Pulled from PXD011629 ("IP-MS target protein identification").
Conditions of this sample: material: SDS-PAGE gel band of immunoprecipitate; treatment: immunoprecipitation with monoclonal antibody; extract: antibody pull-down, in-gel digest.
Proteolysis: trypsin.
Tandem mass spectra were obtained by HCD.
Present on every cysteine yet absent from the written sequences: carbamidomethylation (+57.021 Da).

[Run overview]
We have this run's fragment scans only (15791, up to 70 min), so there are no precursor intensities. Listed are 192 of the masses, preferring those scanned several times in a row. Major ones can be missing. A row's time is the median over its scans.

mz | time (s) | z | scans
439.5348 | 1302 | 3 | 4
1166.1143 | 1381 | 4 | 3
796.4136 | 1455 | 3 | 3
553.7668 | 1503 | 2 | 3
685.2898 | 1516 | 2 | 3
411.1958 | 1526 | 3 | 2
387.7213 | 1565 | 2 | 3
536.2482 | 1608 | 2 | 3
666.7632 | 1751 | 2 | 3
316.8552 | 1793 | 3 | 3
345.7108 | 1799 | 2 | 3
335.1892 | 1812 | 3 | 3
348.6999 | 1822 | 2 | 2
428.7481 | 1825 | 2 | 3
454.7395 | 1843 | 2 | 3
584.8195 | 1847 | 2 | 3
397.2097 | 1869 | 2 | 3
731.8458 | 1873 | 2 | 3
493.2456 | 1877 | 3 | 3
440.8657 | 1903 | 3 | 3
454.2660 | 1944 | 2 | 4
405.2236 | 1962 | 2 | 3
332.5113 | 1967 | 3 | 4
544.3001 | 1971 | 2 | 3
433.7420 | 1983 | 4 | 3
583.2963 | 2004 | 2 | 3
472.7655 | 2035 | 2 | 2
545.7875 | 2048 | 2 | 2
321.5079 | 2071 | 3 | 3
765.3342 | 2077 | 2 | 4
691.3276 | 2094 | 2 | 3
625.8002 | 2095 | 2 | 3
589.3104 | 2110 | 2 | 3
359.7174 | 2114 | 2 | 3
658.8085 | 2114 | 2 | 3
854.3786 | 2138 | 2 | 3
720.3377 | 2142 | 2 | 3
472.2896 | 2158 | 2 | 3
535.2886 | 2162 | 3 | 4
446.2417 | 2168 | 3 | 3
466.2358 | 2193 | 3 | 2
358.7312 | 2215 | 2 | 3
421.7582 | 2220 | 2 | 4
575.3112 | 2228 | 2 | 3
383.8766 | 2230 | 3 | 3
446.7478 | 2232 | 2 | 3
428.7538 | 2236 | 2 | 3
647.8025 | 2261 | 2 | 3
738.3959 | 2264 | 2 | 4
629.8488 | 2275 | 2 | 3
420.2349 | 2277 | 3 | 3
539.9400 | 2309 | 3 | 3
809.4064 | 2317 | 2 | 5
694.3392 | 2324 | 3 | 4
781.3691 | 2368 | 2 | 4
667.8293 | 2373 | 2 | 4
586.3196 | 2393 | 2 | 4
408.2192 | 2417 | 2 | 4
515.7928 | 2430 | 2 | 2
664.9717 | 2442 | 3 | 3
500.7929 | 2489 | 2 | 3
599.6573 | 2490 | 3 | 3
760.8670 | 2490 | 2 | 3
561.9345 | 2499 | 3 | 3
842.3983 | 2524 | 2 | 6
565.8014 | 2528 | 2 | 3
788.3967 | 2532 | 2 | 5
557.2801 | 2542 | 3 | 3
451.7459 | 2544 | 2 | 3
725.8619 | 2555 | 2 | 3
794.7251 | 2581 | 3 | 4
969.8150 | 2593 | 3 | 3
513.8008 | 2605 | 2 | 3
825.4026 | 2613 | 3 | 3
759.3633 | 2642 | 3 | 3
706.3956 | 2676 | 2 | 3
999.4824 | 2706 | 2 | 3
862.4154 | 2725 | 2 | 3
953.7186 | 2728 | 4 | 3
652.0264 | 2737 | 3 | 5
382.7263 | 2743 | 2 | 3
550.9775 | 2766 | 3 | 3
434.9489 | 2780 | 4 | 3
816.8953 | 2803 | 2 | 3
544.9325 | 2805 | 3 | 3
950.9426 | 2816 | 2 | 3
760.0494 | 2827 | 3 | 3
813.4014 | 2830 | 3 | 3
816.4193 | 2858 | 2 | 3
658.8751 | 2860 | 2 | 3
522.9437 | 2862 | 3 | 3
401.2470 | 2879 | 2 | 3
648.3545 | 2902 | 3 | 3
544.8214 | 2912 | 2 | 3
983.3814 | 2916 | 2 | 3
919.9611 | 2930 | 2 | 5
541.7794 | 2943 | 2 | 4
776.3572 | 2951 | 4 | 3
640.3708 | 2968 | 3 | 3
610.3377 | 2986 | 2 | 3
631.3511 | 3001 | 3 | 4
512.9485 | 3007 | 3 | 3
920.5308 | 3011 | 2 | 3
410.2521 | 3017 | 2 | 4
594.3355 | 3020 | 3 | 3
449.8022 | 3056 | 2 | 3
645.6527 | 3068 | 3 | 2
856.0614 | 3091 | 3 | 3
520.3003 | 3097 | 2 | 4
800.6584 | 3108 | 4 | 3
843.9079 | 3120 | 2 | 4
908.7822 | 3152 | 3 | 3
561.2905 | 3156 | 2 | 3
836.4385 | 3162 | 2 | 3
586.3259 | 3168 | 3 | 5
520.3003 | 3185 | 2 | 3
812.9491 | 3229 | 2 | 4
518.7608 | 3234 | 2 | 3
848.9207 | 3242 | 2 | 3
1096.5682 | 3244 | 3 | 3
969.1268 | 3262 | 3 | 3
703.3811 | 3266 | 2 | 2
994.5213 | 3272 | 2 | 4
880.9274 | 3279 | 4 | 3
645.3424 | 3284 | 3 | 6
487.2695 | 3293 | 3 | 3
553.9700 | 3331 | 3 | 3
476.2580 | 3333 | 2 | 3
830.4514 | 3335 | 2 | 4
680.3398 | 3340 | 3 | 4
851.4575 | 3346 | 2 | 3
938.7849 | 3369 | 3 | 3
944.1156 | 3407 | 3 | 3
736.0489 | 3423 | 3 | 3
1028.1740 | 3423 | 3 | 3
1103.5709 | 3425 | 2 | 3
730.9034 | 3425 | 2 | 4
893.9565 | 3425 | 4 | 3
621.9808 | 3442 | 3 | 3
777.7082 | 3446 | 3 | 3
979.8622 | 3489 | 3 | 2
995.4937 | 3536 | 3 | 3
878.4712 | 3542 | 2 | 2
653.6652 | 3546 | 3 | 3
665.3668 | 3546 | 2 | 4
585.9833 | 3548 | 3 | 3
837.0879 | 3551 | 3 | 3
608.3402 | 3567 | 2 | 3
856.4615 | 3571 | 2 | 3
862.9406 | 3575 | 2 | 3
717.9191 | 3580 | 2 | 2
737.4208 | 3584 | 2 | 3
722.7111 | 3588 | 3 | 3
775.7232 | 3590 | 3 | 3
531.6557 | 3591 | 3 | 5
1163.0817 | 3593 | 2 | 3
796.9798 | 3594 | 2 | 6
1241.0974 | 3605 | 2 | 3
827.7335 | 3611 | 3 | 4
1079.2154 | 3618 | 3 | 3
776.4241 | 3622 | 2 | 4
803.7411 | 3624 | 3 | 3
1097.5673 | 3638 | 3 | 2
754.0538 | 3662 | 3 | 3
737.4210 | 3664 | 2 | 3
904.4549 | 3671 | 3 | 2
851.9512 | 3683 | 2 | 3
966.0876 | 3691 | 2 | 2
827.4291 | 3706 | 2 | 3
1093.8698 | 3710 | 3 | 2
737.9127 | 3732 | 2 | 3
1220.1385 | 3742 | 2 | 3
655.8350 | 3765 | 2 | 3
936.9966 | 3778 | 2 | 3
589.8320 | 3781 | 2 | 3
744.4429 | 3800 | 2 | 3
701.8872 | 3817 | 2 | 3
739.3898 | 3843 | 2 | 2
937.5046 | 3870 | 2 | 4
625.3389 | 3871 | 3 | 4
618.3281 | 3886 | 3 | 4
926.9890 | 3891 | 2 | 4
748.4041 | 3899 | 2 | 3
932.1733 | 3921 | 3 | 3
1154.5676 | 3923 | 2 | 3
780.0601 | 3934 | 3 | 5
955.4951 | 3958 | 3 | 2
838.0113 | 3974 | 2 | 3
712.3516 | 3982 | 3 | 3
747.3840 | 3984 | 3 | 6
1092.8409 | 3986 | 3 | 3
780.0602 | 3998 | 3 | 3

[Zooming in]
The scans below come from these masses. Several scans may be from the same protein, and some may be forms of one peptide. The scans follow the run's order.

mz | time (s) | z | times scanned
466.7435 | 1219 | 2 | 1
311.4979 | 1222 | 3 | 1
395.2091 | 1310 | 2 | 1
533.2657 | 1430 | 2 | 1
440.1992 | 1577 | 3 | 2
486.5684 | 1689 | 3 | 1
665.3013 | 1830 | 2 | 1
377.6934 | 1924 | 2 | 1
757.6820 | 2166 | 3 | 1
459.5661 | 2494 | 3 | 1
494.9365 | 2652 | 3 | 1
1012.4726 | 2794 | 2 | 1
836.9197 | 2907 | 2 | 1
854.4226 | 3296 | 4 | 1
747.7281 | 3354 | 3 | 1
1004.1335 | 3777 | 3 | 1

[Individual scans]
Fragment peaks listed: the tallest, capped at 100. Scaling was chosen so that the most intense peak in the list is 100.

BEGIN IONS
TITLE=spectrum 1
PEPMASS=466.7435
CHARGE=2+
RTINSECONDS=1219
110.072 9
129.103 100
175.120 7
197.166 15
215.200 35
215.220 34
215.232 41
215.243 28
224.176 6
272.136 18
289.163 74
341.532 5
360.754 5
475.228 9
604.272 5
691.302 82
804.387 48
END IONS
Peak assignments:
- y1 +R, 175.120
- y2 +N, 289.163
- y4 +AD, 475.228
- y5 +E, 604.272
- y6 +S, 691.302
- y7 +L, 804.387
- y2-NH3, 272.136
- b2-H2O, 224.176
Assignment: KLSEADNR
Certainty: 99%
From: Translocon-associated protein subunit gamma (SSR3, Q9UNL2, Homo sapiens)

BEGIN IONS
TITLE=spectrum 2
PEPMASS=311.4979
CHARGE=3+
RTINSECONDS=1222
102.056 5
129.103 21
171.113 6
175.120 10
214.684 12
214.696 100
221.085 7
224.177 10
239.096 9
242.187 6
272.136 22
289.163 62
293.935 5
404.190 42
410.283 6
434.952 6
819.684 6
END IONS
Peak assignments:
- y1 +R, 175.120
- y2 +N, 289.163
- y3 +D, 404.190
- b2 +KL, 242.187
- y2-NH3, 272.136
- b2-H2O, 224.177
- imm. E, 102.056
Assignment: KLSEADNR
Certainty: 99%
From: Translocon-associated protein subunit gamma (SSR3, Q9UNL2, Homo sapiens)

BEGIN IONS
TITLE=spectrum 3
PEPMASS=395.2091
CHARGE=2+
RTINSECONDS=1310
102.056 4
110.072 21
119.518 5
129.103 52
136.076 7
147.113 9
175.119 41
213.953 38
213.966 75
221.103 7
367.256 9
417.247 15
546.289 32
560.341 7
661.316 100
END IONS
Peak assignments:
- y1 +K, 147.113
- y6, 546.289
- y7 +D, 661.316
- y1-H2O, 129.103
Assignment: KDGLGGDK
Certainty: 90%
From: Metabotropic glycine receptor (GPR158, Q5T848, Homo sapiens)

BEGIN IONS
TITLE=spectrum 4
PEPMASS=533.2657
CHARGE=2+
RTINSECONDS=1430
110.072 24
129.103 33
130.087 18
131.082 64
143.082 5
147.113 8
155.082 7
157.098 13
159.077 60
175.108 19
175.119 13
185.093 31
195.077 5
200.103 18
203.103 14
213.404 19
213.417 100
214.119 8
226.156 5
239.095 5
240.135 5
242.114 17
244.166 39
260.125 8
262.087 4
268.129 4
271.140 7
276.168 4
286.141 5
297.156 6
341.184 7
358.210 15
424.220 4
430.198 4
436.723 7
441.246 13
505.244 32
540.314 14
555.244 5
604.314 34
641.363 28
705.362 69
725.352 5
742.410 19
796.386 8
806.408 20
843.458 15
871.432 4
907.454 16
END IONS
Peak assignments:
- y1 +K, 147.113
- y2 +P, 244.166
- y3 +N, 358.210
- y4 +M[+15.9949], 505.244
- y5 +V, 604.314
- y6 +T, 705.362
- y7 +T, 806.408
- y8 +T, 907.454
- b2 +SA, 159.077
- b3 +T, 260.125
- y1-H2O, 129.103
- y1-NH3, 130.087
- y2-H2O, 226.156
- y3-NH3, 341.184
- y4-CH4SO, 441.246
- y5-CH4SO, 540.314
- y6-CH4SO, 641.363
- y7-CH4SO, 742.410
- y8-CH4SO, 843.458
- b3-H2O, 242.114
- a2, 131.082
- internal-TT-CO, 175.108
- internal-TT-H2O, 185.093
- internal-TT, 203.103
- internal-M[+15.9949]N, 262.087
Assignment: SATTTVM[+15.9949]NPK
Certainty: 99%
From: Integrin beta-2 (ITGB2, P05107, Homo sapiens)

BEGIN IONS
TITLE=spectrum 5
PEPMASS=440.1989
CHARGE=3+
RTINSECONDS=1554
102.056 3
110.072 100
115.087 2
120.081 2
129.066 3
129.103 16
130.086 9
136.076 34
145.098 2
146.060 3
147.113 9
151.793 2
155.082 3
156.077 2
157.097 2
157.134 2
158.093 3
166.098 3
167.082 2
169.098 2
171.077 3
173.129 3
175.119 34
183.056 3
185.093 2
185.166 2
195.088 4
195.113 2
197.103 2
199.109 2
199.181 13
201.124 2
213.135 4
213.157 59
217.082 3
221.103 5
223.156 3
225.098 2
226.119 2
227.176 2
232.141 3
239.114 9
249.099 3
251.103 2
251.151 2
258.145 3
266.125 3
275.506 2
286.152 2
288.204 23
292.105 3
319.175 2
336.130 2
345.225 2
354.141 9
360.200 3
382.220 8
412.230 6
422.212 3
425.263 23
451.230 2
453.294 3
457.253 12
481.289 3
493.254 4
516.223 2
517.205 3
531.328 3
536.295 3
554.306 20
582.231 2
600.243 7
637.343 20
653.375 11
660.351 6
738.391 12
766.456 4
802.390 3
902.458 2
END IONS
Peak assignments: nothing assigned
Assignment: no reliable match

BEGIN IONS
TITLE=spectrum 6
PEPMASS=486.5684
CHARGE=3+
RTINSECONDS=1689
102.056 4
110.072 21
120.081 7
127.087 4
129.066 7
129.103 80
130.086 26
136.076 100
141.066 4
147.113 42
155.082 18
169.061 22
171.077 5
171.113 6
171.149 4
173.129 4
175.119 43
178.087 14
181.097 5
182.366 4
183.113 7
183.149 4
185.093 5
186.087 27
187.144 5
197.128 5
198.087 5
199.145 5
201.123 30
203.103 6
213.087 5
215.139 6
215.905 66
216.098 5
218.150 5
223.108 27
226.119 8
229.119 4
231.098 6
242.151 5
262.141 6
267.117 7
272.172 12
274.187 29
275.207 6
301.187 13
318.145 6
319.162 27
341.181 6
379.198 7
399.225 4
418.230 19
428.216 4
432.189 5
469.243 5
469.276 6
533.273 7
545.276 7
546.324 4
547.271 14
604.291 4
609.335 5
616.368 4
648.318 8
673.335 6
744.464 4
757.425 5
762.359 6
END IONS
Peak assignments:
- y1 +K, 147.113
- y2 +D, 262.141
- y3 +G, 319.162
- y4 +V, 418.230
- y5 +E, 547.271
- y6 +T, 648.318
- y7 +N, 762.359
- b3 +KYS, 379.198
- b5 +PG, 533.273
- y1-H2O, 129.103
- y1-NH3, 130.086
- b3-H2O++, 181.097
- internal-PGY, 318.145
- internal-PGYN, 432.189
- imm. E, 102.056
- imm. Y, 136.076
Assignment: KYSPGYNTEVGDK
Certainty: 99%
From: NADH dehydrogenase [ubiquinone] 1 alpha subcomplex subunit 10, mitochondrial (NDUFA10, O95299, Homo sapiens)

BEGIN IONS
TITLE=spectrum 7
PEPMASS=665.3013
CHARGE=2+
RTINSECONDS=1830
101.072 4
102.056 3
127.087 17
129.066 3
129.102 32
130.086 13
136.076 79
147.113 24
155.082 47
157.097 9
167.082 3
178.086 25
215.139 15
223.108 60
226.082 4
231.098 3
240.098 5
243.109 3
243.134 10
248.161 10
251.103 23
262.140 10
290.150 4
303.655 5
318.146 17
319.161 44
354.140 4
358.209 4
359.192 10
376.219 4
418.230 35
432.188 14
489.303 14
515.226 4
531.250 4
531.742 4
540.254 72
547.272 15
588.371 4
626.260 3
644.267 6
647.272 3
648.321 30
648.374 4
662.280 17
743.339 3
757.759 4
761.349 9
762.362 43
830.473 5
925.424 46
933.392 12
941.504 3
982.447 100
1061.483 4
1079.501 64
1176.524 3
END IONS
Compared with scan 6, this peptide measures about 128.10 Da lighter. The peaks in common include scan 6's y1, y2, y3, y4, y5, y6 and y7. Shifted by that mass: that scan's b3 to 251.103 (b2 here).
Peak assignments:
- y1 +K, 147.113
- y2 +D, 262.140
- y3 +G, 319.161
- y4 +V, 418.230
- y5 +E, 547.272
- y6 +T, 648.321
- y7 +N, 762.362
- y8 +Y, 925.424
- y9 +G, 982.447
- y10 +P, 1079.501
- y10++, 540.254
- b2 +YS, 251.103
- y1-H2O, 129.102
- y1-NH3, 130.086
- y10-H2O, 1061.483
- y10-H2O++, 531.250
- y10-NH3++, 531.742
- a2, 223.108
- internal-PG-CO, 127.087
- internal-PG, 155.082
- internal-VG, 157.097
- internal-TE, 231.098
- internal-PGY, 318.146
- internal-PGYN, 432.188
- internal-PGYNTE, 662.280
- imm. E, 102.056
- imm. Y, 136.076
Assignment: YSPGYNTEVGDK
Certainty: 99%
From: NADH dehydrogenase [ubiquinone] 1 alpha subcomplex subunit 10, mitochondrial (NDUFA10, O95299, Homo sapiens)

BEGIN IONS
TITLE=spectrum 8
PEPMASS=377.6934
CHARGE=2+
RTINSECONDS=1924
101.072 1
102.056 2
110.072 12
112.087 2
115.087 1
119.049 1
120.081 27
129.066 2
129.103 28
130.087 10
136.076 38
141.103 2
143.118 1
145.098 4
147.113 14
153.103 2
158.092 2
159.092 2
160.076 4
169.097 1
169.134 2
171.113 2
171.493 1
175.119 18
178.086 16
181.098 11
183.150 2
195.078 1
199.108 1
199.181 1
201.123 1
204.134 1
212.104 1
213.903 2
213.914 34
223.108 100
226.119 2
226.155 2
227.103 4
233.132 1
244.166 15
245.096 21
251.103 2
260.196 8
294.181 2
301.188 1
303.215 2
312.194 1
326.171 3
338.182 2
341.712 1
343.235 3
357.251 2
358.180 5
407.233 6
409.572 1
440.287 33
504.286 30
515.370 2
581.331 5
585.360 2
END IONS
Peak assignments: nothing assigned
Assignment: no confident match

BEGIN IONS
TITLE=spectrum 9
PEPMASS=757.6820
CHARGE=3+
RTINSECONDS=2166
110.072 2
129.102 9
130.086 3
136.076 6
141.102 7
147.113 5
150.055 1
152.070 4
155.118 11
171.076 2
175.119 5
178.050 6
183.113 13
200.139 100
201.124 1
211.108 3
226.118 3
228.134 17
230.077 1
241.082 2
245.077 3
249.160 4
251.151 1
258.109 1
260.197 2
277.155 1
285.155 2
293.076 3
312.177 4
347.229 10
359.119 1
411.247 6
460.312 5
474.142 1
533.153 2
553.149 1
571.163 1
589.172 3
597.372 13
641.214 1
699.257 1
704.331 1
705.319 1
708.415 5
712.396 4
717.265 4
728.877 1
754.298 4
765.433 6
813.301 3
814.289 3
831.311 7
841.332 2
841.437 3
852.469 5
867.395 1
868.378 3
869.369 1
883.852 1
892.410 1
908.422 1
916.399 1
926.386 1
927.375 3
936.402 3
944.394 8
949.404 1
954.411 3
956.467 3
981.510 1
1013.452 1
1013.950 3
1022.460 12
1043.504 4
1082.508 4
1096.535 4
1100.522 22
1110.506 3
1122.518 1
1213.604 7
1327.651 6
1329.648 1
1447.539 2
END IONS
Peak assignments:
- y1 +K, 147.113
- y2 +L, 260.197
- y3 +S, 347.229
- y4 +L, 460.312
- y5 +H, 597.372
- y6 +D, 712.396
- y7 +E, 841.437
- y8 +D, 956.467
- y9 +S, 1043.504
- y10 +G, 1100.522
- y11 +I, 1213.604
- y12 +N, 1327.651
- y19++, 1022.460
- b2 +NI, 228.134
- b3 +G, 285.155
- b9, 944.394
- y1-H2O, 129.102
- y1-NH3, 130.086
- y10-H2O, 1082.508
- y19-H2O++, 1013.452
- y19-NH3++, 1013.950
- b2-NH3, 211.108
- b9-H2O, 926.386
- b9-NH3, 927.375
- a2, 200.139
- a9, 916.399
- internal-LS-H2O, 183.113
- internal-LS, 201.124
- internal-GGD, 230.077
- internal-DE, 245.077
- internal-HL, 251.151
- internal-GGDE, 359.119
- imm. H, 110.072
Assignment: NIGGDEDDKNIGSDEDHLSLK
Certainty: 99%
From: T-cell surface glycoprotein CD3 epsilon chain (CD3E, P07766, Homo sapiens)

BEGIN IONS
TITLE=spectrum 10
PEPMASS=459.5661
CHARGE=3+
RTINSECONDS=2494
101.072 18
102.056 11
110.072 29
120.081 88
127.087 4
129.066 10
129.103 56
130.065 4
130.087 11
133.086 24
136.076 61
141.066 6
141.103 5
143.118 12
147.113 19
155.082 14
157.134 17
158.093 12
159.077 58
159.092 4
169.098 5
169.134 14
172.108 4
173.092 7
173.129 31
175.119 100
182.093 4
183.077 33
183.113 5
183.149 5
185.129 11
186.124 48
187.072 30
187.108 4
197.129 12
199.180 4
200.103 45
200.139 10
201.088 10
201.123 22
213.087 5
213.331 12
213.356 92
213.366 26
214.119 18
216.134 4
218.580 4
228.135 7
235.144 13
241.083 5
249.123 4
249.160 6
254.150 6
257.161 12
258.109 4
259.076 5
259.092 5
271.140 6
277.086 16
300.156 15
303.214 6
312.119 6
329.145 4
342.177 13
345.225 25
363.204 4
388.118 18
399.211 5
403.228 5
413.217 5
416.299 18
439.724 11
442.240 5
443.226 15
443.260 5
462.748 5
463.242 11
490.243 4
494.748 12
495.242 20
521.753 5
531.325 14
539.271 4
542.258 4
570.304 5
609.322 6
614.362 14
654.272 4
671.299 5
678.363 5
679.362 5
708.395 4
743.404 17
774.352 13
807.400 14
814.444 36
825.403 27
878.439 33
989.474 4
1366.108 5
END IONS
Peak assignments:
- y1 +R, 175.119
- y2 +K, 303.214
- y3 +L, 416.299
- y4 +D, 531.325
- y5 +M[+15.9949], 678.363
- y6 +E, 807.400
- y7 +A, 878.439
- y7++, 439.724
- y9++ +AQ, 539.271
- b2 +DA, 187.072
- b3 +I, 300.156
- y1-NH3, 158.093
- y3-NH3++, 200.139
- y4-H2O++, 257.161
- y5-CH4SO, 614.362
- y6-CH4SO, 743.404
- y7-CH4SO, 814.444
- y8-NH3, 989.474
- y8-H2O++, 494.748
- y8-NH3++, 495.242
- a2, 159.077
- internal-AQA, 271.140
- internal-QAE, 329.145
- imm. Q, 101.072
- imm. E, 102.056
Assignment: DAIAQAEM[+15.9949]DLKR
Certainty: 99%
From: Calcium uniporter protein, mitochondrial (MCU, Q8NE86, Homo sapiens)

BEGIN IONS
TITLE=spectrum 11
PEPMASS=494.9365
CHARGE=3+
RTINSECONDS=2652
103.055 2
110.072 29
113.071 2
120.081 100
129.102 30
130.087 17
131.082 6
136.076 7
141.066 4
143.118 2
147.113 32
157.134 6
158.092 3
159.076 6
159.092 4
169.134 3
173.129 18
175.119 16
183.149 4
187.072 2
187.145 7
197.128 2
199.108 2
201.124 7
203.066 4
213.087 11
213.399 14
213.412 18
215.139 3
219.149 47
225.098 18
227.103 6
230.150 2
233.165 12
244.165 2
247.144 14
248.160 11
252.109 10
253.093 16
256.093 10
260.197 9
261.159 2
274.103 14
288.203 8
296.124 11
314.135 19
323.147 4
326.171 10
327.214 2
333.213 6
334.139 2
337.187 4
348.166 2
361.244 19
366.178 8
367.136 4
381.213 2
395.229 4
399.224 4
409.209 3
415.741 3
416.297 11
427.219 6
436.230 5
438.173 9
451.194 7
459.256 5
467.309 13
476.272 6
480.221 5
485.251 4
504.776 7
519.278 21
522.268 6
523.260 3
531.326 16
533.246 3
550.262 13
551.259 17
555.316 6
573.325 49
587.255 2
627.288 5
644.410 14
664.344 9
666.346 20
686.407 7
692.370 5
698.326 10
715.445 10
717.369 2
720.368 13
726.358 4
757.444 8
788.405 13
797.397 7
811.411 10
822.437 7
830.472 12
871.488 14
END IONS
Peak assignments:
- y1 +K, 147.113
- y2 +L, 260.197
- y3 +T, 361.244
- y4 +D, 476.272
- y5 +P, 573.325
- y6 +L, 686.407
- y7 +A, 757.444
- y8 +N, 871.488
- y9++ +H, 504.776
- y12++ +FLD, 692.370
- b2 +VF, 247.144
- b6, 726.358
- b7 +A, 797.397
- y1-H2O, 129.102
- y1-NH3, 130.087
- y5-H2O, 555.316
- a2, 219.149
- internal-PDT-H2O, 296.124
- internal-PDT, 314.135
- internal-HNA, 323.147
- internal-LPD, 326.171
- internal-LDH, 366.178
- internal-DHN, 367.136
- internal-LPDT, 427.219
- internal-HNAL, 436.230
- internal-DHNA, 438.173
- internal-LDHN, 480.221
- imm. H, 110.072
- imm. F, 120.081
Assignment: VFLDHNALPDTLK
Certainty: 99%
From: Integrin beta-2 (ITGB2, P05107, Homo sapiens)
Probably mixed in: SHPEVIGVFGESVK (3+, m/z 495.60): b2 225.098, y3 333.213, b4 451.194, y5 519.278, b5 550.262, y6 666.346, b7 720.368, y8 822.437

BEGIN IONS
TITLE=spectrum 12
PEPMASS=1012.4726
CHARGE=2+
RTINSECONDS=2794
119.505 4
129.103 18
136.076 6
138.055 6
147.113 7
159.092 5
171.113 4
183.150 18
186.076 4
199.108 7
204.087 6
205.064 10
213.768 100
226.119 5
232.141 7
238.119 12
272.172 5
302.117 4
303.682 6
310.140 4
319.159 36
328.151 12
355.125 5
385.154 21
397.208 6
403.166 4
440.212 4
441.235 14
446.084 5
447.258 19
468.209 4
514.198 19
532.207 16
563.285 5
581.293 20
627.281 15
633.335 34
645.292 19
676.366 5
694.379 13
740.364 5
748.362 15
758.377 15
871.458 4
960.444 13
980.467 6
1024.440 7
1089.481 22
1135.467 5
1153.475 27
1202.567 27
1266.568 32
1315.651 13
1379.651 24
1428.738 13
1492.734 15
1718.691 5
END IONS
Peak assignments:
- y1 +K, 147.113
- y3 +GD, 319.159
- y4 +K, 447.258
- y5 +W, 633.335
- y6 +D, 748.362
- y8 +M[+15.9949]E, 1024.440
- y9 +E, 1153.475
- y10 +I, 1266.568
- y11 +L, 1379.651
- y12 +L, 1492.734
- b2 +M[+15.9949]G, 205.064
- b3 +P, 302.117
- b4 +T, 403.166
- b5 +E, 532.207
- b6 +L, 645.292
- b7 +L, 758.377
- b8 +I, 871.458
- y1-H2O, 129.103
- y8-CH4SO, 960.444
- y9-CH4SO, 1089.481
- y9-H2O, 1135.467
- y10-CH4SO, 1202.567
- y11-CH4SO, 1315.651
- y12-CH4SO, 1428.738
- b3-CH4SO, 238.119
- b4-H2O, 385.154
- b5-CH4SO, 468.209
- b5-H2O, 514.198
- b6-CH4SO, 581.293
- b6-H2O, 627.281
- b7-CH4SO, 694.379
- b7-H2O, 740.364
- parent-CH4SO++, 980.467
- internal-PT-CO, 171.113
- internal-PT, 199.108
- internal-PTE-H2O, 310.140
- internal-PTE, 328.151
- internal-PTEL, 441.235
- imm. W, 159.092
Assignment: M[+15.9949]GPTELLIEM[+15.9949]EDWKGDK
Certainty: 99%
From: Fibrinogen beta chain (FGB, P02675, Homo sapiens)

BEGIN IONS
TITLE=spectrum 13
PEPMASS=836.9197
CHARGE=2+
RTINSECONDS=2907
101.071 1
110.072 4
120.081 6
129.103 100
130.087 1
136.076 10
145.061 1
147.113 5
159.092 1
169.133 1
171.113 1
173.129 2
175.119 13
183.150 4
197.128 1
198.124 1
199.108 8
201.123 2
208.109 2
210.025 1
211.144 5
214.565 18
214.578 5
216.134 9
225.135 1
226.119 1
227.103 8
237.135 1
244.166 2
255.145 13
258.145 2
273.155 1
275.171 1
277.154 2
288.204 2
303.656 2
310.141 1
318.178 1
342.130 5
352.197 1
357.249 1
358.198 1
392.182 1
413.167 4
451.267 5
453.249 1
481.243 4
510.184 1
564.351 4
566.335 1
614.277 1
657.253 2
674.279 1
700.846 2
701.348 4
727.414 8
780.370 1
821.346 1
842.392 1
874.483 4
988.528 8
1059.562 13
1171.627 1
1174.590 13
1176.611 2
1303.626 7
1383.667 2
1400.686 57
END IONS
Peak assignments:
- y1 +R, 175.119
- y2 +L, 288.204
- y3 +Y, 451.267
- y4 +L, 564.351
- y5 +Y, 727.414
- y6 +F, 874.483
- y7 +N, 988.528
- y8 +A, 1059.562
- y9 +D, 1174.590
- y10 +E, 1303.626
- y11 +P, 1400.686
- y11++, 700.846
- b2 +GS, 145.061
- b3 +K, 273.155
- b6 +PED, 614.277
- y11-NH3, 1383.667
- b3-H2O, 255.145
- b4-H2O, 352.197
- b5-H2O, 481.243
- internal-SK-H2O, 198.124
- internal-PE-CO, 199.108
- internal-SK, 216.134
- internal-PE, 227.103
- internal-YL, 277.154
- internal-PED, 342.130
- internal-PEDA, 413.167
- internal-PEDANF, 674.279
- imm. F, 120.081
- imm. Y, 136.076
Assignment: GSKPEDANFYLYLR
Certainty: 99%
From: T-cell surface glycoprotein CD3 epsilon chain (CD3E, P07766, Homo sapiens)

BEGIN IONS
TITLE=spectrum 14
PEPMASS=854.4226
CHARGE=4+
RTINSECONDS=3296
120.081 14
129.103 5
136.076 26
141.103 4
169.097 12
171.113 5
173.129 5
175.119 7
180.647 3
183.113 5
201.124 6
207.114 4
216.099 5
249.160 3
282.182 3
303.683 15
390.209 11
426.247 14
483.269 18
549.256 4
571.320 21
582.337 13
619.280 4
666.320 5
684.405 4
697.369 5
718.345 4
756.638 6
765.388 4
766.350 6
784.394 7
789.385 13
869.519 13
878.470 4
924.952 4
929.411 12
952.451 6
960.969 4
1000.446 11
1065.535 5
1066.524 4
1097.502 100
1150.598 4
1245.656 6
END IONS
Peak assignments:
- y1 +R, 175.119
- y4 +PPG, 426.247
- y5 +G, 483.269
- y6 +V, 582.337
- y7 +D, 697.369
- y8 +S, 784.394
- internal-IS-CO, 173.129
- internal-IS-H2O, 183.113
- internal-IS, 201.124
- internal-ASG, 216.099
- imm. F, 120.081
- imm. Y, 136.076
Assignment: ILHTLLASGEDALDFTQESEPSYISDVGPPGR
Certainty: 90%
From: Nuclear pore complex protein Nup93 (NUP93, Q8N1F7, Homo sapiens)

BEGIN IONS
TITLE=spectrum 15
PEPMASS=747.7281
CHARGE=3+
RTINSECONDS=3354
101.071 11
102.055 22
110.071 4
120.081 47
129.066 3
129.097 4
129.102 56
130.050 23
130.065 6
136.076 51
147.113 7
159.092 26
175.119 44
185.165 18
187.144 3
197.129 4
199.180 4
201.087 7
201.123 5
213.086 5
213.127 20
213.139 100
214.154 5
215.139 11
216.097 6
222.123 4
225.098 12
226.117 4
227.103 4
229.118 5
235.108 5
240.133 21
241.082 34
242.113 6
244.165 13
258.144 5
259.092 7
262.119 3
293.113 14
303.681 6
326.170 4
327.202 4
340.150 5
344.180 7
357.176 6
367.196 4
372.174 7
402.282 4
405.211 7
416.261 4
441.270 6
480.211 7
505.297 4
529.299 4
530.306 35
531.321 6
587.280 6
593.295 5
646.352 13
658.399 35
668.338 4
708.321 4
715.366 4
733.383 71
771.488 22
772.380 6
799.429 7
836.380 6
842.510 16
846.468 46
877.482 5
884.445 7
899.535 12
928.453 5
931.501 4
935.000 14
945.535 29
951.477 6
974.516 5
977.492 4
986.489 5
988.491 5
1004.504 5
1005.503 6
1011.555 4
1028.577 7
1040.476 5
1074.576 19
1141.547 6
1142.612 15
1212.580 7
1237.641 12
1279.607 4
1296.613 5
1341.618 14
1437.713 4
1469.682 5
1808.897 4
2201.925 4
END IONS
Peak assignments: nothing assigned
Assignment: unknown

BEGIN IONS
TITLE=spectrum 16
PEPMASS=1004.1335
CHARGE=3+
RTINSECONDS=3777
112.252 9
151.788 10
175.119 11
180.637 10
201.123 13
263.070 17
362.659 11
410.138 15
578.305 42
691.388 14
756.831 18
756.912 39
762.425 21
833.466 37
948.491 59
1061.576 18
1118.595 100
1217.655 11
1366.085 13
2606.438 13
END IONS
Peak assignments:
- y1 +R, 175.119
- y5, 578.305
- y6 +I, 691.388
- y7 +A, 762.425
- y8 +A, 833.466
- y9 +D, 948.491
- y10 +I, 1061.576
- y11 +G, 1118.595
- y12 +V, 1217.655
- internal-SL, 201.123
- internal-M[+15.9949]D, 263.070
- internal-FDM[+15.9949], 410.138
Assignment: VDVVHM[+15.9949]DENSLEFDM[+15.9949]VGIDAAIANAFR
Certainty: 90%
From: DNA-directed RNA polymerases I and III subunit RPAC1 (POLR1C, O15160, Homo sapiens)

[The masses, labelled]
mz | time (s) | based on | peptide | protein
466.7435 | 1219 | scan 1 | KLSEADNR | SSR3
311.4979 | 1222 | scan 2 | KLSEADNR | SSR3
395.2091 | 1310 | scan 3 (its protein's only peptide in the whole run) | KDGLGGDK | GPR158 (rests on one peptide)
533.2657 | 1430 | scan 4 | SATTTVM[+15.9949]NPK | ITGB2
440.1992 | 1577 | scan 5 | unknown | -
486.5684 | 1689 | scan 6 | KYSPGYNTEVGDK | NDUFA10
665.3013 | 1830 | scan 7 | YSPGYNTEVGDK | NDUFA10
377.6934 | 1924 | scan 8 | unknown | -
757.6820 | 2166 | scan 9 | NIGGDEDDKNIGSDEDHLSLK | CD3E
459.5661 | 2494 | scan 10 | DAIAQAEM[+15.9949]DLKR | MCU
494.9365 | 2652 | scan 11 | VFLDHNALPDTLK | ITGB2
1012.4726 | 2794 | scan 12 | M[+15.9949]GPTELLIEM[+15.9949]EDWKGDK | FGB
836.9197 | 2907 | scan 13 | GSKPEDANFYLYLR | CD3E
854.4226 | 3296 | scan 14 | ILHTLLASGEDALDFTQESEPSYISDVGPPGR | NUP93
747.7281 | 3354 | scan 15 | unknown | -
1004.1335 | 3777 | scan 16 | VDVVHM[+15.9949]DENSLEFDM[+15.9949]VGIDAAIANAFR | POLR1C

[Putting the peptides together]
- Scans 4 and 11: 2 peptides of Integrin beta-2 (ITGB2, P05107, Homo sapiens). These scans cover residues 367-379 and 756-765 of its 769 residues.
- Scans 6 and 7: 2 peptides of NADH dehydrogenase [ubiquinone] 1 alpha subcomplex subunit 10, mitochondrial (NDUFA10, O95299, Homo sapiens). These scans cover residues 338-350 of its 355 residues.
- Scans 9 and 13: 2 peptides of T-cell surface glycoprotein CD3 epsilon chain (CD3E, P07766, Homo sapiens). These scans cover residues 65-85 and 102-115 of its 207 residues.